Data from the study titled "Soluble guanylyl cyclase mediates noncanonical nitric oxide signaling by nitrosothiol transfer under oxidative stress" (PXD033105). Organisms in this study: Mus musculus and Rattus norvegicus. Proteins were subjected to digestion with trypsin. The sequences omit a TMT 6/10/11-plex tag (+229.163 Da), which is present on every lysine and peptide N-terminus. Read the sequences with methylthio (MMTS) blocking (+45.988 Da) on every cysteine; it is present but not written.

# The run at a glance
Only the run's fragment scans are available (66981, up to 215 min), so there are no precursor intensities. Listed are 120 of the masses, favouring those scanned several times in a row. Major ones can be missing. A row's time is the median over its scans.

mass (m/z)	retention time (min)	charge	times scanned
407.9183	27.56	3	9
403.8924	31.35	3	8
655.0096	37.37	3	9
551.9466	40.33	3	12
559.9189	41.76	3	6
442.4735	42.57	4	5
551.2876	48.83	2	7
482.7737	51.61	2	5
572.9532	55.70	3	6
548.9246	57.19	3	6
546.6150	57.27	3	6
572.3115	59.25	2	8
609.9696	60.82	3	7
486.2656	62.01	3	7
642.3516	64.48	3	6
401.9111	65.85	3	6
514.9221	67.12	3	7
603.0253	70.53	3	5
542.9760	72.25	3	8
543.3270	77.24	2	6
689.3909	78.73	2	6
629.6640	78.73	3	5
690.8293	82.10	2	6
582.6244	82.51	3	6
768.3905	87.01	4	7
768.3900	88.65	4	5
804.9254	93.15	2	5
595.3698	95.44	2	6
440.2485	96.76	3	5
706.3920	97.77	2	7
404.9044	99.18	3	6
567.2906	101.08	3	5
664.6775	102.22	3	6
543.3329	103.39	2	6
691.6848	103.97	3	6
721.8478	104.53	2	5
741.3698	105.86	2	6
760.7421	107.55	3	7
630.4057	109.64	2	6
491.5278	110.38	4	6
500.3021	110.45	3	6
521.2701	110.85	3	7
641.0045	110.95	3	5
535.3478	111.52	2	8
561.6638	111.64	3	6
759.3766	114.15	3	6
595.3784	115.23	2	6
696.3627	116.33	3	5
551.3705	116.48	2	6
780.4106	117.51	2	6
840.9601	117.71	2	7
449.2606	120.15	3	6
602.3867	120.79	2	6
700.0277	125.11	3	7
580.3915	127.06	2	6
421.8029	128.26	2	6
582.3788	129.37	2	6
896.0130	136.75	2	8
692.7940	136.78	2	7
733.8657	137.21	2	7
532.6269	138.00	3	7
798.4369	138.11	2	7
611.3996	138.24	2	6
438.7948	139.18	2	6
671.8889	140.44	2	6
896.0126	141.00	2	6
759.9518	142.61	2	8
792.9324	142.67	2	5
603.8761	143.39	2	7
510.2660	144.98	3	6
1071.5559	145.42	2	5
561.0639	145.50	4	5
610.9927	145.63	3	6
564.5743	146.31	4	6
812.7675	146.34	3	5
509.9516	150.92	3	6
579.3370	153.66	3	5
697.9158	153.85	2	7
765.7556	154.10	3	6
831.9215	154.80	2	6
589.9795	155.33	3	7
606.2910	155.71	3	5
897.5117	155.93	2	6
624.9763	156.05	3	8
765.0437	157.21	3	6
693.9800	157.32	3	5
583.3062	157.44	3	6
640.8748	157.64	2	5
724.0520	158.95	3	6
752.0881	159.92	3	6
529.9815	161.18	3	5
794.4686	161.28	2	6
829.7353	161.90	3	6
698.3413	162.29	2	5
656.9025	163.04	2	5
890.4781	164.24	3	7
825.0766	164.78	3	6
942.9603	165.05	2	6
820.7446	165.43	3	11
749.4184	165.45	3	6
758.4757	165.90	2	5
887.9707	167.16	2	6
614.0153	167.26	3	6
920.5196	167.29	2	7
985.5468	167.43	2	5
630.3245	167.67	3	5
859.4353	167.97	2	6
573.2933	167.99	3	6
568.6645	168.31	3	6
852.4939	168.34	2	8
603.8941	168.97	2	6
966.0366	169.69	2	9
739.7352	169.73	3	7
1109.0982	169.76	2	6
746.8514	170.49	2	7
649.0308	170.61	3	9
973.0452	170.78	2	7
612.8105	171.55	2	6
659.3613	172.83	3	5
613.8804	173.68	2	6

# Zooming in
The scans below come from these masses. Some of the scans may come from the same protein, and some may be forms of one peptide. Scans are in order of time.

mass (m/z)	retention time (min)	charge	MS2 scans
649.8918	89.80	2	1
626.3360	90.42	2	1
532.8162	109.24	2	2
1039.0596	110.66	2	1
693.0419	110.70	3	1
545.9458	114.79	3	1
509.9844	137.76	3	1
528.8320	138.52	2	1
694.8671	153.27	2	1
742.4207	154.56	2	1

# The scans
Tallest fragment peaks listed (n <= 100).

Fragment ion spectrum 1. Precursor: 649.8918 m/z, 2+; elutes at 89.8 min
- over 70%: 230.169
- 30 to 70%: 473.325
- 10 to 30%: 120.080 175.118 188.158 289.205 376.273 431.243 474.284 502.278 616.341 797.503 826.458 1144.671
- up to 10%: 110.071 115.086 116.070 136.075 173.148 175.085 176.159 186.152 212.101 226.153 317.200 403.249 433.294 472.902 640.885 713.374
Ion assignments:
376.273  y1 +K
473.325  y2 +P
797.503  y5 +PNI
317.200  b1 +S
431.243  b2 +N
502.278  b3 +A
713.374  b5 +PN
826.458  b6 +I
289.205  a1
403.249  a2
474.284  a3
640.885  p-H2O^2
212.101  int(PN)
230.169  intact tag
Shortlist:
* SNAPNIPK 99%

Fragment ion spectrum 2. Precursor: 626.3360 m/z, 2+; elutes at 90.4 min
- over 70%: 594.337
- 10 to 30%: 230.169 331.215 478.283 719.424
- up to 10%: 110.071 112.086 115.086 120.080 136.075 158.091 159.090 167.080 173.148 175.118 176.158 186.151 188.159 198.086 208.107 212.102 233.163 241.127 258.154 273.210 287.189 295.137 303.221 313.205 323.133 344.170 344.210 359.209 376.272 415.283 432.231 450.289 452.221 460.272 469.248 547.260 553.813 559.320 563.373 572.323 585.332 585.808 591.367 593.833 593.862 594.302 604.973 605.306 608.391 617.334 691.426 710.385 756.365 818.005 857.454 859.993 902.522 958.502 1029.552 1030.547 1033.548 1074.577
Ion assignments:
175.118  y1 +R
331.215  b1 +T
478.283  b2 +F
591.367  b3 +I
719.424  b4 +Q
158.091  y1-NH3
258.154  y2-CH4SO
469.248  y4-CH4SO
710.385  y6-CH4SO
857.454  y7-CH4SO
460.272  b2-H2O
303.221  a1
450.289  a2
563.373  a3
691.426  a4
594.337  p-CH4SO^2
617.334  p-H2O^2
112.086  immonium R-NH3
120.080  immonium F
230.169  intact tag
Shortlist:
* TFIQPNM[Oxidation]R 99%

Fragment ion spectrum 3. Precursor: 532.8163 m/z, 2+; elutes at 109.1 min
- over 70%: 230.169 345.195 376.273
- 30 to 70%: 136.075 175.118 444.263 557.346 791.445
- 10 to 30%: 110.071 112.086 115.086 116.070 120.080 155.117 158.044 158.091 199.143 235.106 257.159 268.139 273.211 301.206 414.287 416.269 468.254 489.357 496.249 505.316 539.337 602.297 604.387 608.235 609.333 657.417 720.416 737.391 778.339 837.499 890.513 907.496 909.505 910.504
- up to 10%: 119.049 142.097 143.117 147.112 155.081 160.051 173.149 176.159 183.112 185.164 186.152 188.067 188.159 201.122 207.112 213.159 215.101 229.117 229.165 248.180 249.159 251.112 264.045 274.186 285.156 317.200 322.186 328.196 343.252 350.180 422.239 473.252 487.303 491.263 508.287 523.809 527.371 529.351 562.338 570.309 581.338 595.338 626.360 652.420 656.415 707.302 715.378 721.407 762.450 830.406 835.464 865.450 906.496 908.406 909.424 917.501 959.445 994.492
Ion assignments:
175.118  y1 +R
274.186  y2 +V
508.287  y4 +YA
345.195  b1 +D
444.263  b2 +V
557.346  b3 +I
791.445  b5 +YA
890.513  b6 +V
158.091  y1-NH3
257.159  y2-NH3
328.196  y3-NH3
491.263  y4-NH3
539.337  b3-H2O
317.200  a1
416.269  a2
529.351  a3
523.809  p-H2O^2
112.086  immonium R-NH3
136.075  immonium Y
230.169  intact tag
Shortlist:
* DVIYAVR 99%

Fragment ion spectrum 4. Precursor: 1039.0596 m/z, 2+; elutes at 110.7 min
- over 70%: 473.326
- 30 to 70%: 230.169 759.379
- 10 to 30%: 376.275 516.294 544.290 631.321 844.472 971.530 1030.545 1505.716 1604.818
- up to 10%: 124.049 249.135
Ion assignments:
376.275  y1 +K
473.326  y2 +P
544.290  b3 +GQE
631.321  b4 +S
759.379  b6 +AG
971.530  b8 +IV
1505.716  b14
516.294  a3
1030.545  p-NH3^2
230.169  intact tag
Shortlist:
* GQESAGIVTSDGSSVPK 90%

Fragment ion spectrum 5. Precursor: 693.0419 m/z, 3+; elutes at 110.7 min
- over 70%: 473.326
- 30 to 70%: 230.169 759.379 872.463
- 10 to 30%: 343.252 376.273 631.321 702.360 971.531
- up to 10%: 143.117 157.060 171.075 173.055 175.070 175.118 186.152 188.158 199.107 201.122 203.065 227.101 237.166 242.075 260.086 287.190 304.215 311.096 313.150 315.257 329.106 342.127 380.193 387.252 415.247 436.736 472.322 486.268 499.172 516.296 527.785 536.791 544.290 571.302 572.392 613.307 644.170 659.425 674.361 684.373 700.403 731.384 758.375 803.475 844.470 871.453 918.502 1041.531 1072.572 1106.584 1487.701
The same neutral mass as scan 4, at another charge and at about the same time. Shared peaks include scan 4's b3, b4, b6, b8, y1 and y2.
Ion assignments:
376.273  y1 +K
473.326  y2 +P
237.166  y2^2
572.392  y3 +V
659.425  y4 +S
803.475  y6 +GS
918.502  y7 +D
1106.584  y9 +TS
287.190  b1 +G
415.247  b2 +Q
544.290  b3 +E
631.321  b4 +S
702.360  b5 +A
759.379  b6 +G
872.463  b7 +I
971.531  b8 +V
1072.572  b9 +T
613.307  b4-H2O
1487.701  b14-H2O
387.252  a2
516.296  a3
674.361  a5
731.384  a6
844.470  a7
157.060  int(SS-H2O)
173.055  int(DG)
175.070  int(SS)
201.122  int(VT)
203.065  int(SD)
242.075  int(SDG-H2O)
260.086  int(SDG)
230.169  intact tag
Shortlist:
* GQESAGIVTSDGSSVPK 99%

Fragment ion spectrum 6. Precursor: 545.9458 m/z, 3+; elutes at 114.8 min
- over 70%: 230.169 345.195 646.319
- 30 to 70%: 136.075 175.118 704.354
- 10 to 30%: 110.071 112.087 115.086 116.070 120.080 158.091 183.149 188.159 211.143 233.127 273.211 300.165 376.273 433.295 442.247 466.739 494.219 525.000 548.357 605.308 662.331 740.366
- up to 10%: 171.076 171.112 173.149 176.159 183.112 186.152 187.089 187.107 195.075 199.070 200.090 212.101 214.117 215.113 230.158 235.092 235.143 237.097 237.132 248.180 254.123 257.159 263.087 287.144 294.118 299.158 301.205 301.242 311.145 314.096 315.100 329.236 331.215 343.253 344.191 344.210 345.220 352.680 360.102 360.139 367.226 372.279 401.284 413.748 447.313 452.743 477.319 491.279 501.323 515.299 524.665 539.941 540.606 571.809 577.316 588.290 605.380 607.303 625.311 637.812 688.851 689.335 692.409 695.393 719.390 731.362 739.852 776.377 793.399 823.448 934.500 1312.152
Ion assignments:
175.118  y1 +R
345.220  y3 +IG
494.219  y4 +C
607.303  y5 +L
704.354  y6 +P
352.680  y6^2
345.195  b1 +D
442.247  b2 +P
605.308  b3 +Y
662.331  b4 +G
776.377  b5 +N
466.739  b6^2 +R
571.809  b8^2 +PL
731.362  b11^2 +CIG
158.091  y1-NH3
215.113  y2-NH3
637.812  y11-NH3^2
577.316  a3
539.941  p-H2O^3
171.112  int(IG)
183.149  int(PL-CO)
211.143  int(PL)
235.092  int(LC-CO)
263.087  int(LC)
360.139  int(PLC)
588.290  int(PYGNR)
112.087  immonium R-NH3
136.075  immonium Y
230.169  intact tag
Shortlist:
* DPYGNRPLCIGR 99%

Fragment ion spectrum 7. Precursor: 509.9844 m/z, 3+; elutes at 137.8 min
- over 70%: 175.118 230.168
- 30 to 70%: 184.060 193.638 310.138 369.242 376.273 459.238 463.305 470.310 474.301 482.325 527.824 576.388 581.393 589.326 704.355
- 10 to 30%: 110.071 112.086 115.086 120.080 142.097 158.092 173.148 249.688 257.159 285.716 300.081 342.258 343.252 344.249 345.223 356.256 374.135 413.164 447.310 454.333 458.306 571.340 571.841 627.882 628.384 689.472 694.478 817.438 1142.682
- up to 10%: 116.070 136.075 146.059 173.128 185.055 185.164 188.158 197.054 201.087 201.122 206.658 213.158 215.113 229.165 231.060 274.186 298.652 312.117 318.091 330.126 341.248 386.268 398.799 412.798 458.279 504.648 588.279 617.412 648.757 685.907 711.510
Ion assignments:
175.118  y1 +R
274.186  y2 +V
474.301  y4 +SI
589.326  y5 +D
704.355  y6 +D
817.438  y7 +I
1142.682  y10 +IVL
571.841  y10^2
386.268  b1 +R
193.638  b1^2
711.510  b4 +IVL
356.256  b4^2
412.798  b5^2 +I
470.310  b6^2 +D
527.824  b7^2 +D
571.340  b8^2 +S
627.882  b9^2 +I
158.092  y1-NH3
257.159  y2-NH3
482.325  b2-NH3
581.393  b3-NH3
694.478  b4-NH3
173.128  int(SI-CO)
185.164  int(IV-CO)
201.122  int(SI)
213.158  int(IV)
231.060  int(DD)
300.081  int(DDS-H2O)
318.091  int(DDS)
112.086  immonium R-NH3
230.168  intact tag
Shortlist:
* RIVLIDDSIVR 99%

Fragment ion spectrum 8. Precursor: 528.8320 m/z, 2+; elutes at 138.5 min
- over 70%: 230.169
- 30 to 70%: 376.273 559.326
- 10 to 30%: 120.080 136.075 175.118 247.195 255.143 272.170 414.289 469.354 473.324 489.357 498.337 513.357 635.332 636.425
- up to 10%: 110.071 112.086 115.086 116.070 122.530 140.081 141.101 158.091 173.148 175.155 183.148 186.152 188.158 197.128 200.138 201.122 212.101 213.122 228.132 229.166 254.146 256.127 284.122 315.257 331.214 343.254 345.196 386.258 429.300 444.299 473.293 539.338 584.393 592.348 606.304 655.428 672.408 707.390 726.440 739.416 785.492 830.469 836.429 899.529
Ion assignments:
175.118  y1 +R
272.170  y2 +P
498.337  y4 +II
726.440  y6 +LD
331.214  b1 +T
444.299  b2 +L
559.326  b3 +D
672.408  b4 +I
785.492  b5 +I
158.091  y1-NH3
255.143  y2-NH3
112.086  immonium R-NH3
230.169  intact tag
Shortlist:
* TLDIIPR 99%

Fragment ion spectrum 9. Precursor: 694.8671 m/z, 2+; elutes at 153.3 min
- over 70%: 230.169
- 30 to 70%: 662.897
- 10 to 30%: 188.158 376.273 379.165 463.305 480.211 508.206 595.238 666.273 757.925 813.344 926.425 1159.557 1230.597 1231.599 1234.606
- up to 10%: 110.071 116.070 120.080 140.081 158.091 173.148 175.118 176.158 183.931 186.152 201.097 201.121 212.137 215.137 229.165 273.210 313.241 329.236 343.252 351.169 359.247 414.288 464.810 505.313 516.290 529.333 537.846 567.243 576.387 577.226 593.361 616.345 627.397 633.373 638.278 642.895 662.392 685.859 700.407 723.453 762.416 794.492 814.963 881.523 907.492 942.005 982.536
Ion assignments:
376.273  y1 +K
463.305  y2 +S
576.387  y3 +L
723.453  y4 +F
794.492  y5 +A
881.523  y6 +S
379.165  b1 +C
508.206  b2 +E
595.238  b3 +S
666.273  b4 +A
813.344  b5 +F
926.425  b6 +L
359.247  y1-NH3
577.226  b3-H2O
351.169  a1
480.211  a2
567.243  a3
638.278  a4
685.859  p-H2O^2
120.080  immonium F
230.169  intact tag
Shortlist:
* CESAFLSK 99%

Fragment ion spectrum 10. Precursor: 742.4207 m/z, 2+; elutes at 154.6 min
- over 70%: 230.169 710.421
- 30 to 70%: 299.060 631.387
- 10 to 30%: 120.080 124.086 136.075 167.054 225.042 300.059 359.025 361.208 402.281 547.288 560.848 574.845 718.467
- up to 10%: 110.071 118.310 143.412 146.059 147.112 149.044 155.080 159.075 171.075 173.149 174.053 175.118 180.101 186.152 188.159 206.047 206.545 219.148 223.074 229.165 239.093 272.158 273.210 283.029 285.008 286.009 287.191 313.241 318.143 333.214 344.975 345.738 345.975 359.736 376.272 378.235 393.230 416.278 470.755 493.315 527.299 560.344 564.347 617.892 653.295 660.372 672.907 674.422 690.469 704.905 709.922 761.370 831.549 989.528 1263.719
Ion assignments:
223.074  y2 +M[Oxidation]G
653.295  y6
361.208  b1 +M
718.467  b2 +K
831.549  b3 +L
493.315  b5^2 +PG
574.845  b6^2 +Y
631.387  b7^2 +L
704.905  b8^2 +M[Oxidation]
159.075  y2-CH4SO
272.158  y3-CH4SO
333.214  a1
690.469  a2
710.421  p-CH4SO^2
318.143  int(PGY)
136.075  immonium Y
230.169  intact tag
Shortlist:
* MKLPGYLM[Oxidation]G 85%

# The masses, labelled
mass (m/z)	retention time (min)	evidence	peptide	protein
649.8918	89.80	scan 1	SNAPNIPK	Ostc
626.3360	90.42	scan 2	TFIQPNM[Oxidation]R	Ppat
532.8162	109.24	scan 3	DVIYAVR	Ppat
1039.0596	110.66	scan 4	GQESAGIVTSDGSSVPK	Ppat
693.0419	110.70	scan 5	GQESAGIVTSDGSSVPK	Ppat
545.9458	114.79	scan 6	DPYGNRPLCIGR	Ppat
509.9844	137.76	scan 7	RIVLIDDSIVR	Ppat
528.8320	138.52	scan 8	TLDIIPR	Ppat
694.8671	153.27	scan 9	CESAFLSK	Rpl24
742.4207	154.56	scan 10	MKLPGYLM[Oxidation]G	Ostc

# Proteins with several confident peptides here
- Scans 1 and 10: 2 peptides of Oligosaccharyltransferase complex subunit OSTC (Ostc, B0K025, Rattus norvegicus). These scans cover residues 107-114 and 141-149 of its 149 residues.
- Scans 2, 3, 4, 5, 6, 7 and 8: 6 peptides of Amidophosphoribosyltransferase (Ppat, P35433, Rattus norvegicus). These scans cover residues 44-60, 192-210, 265-271, 356-363 and 384-394 of its 517 residues.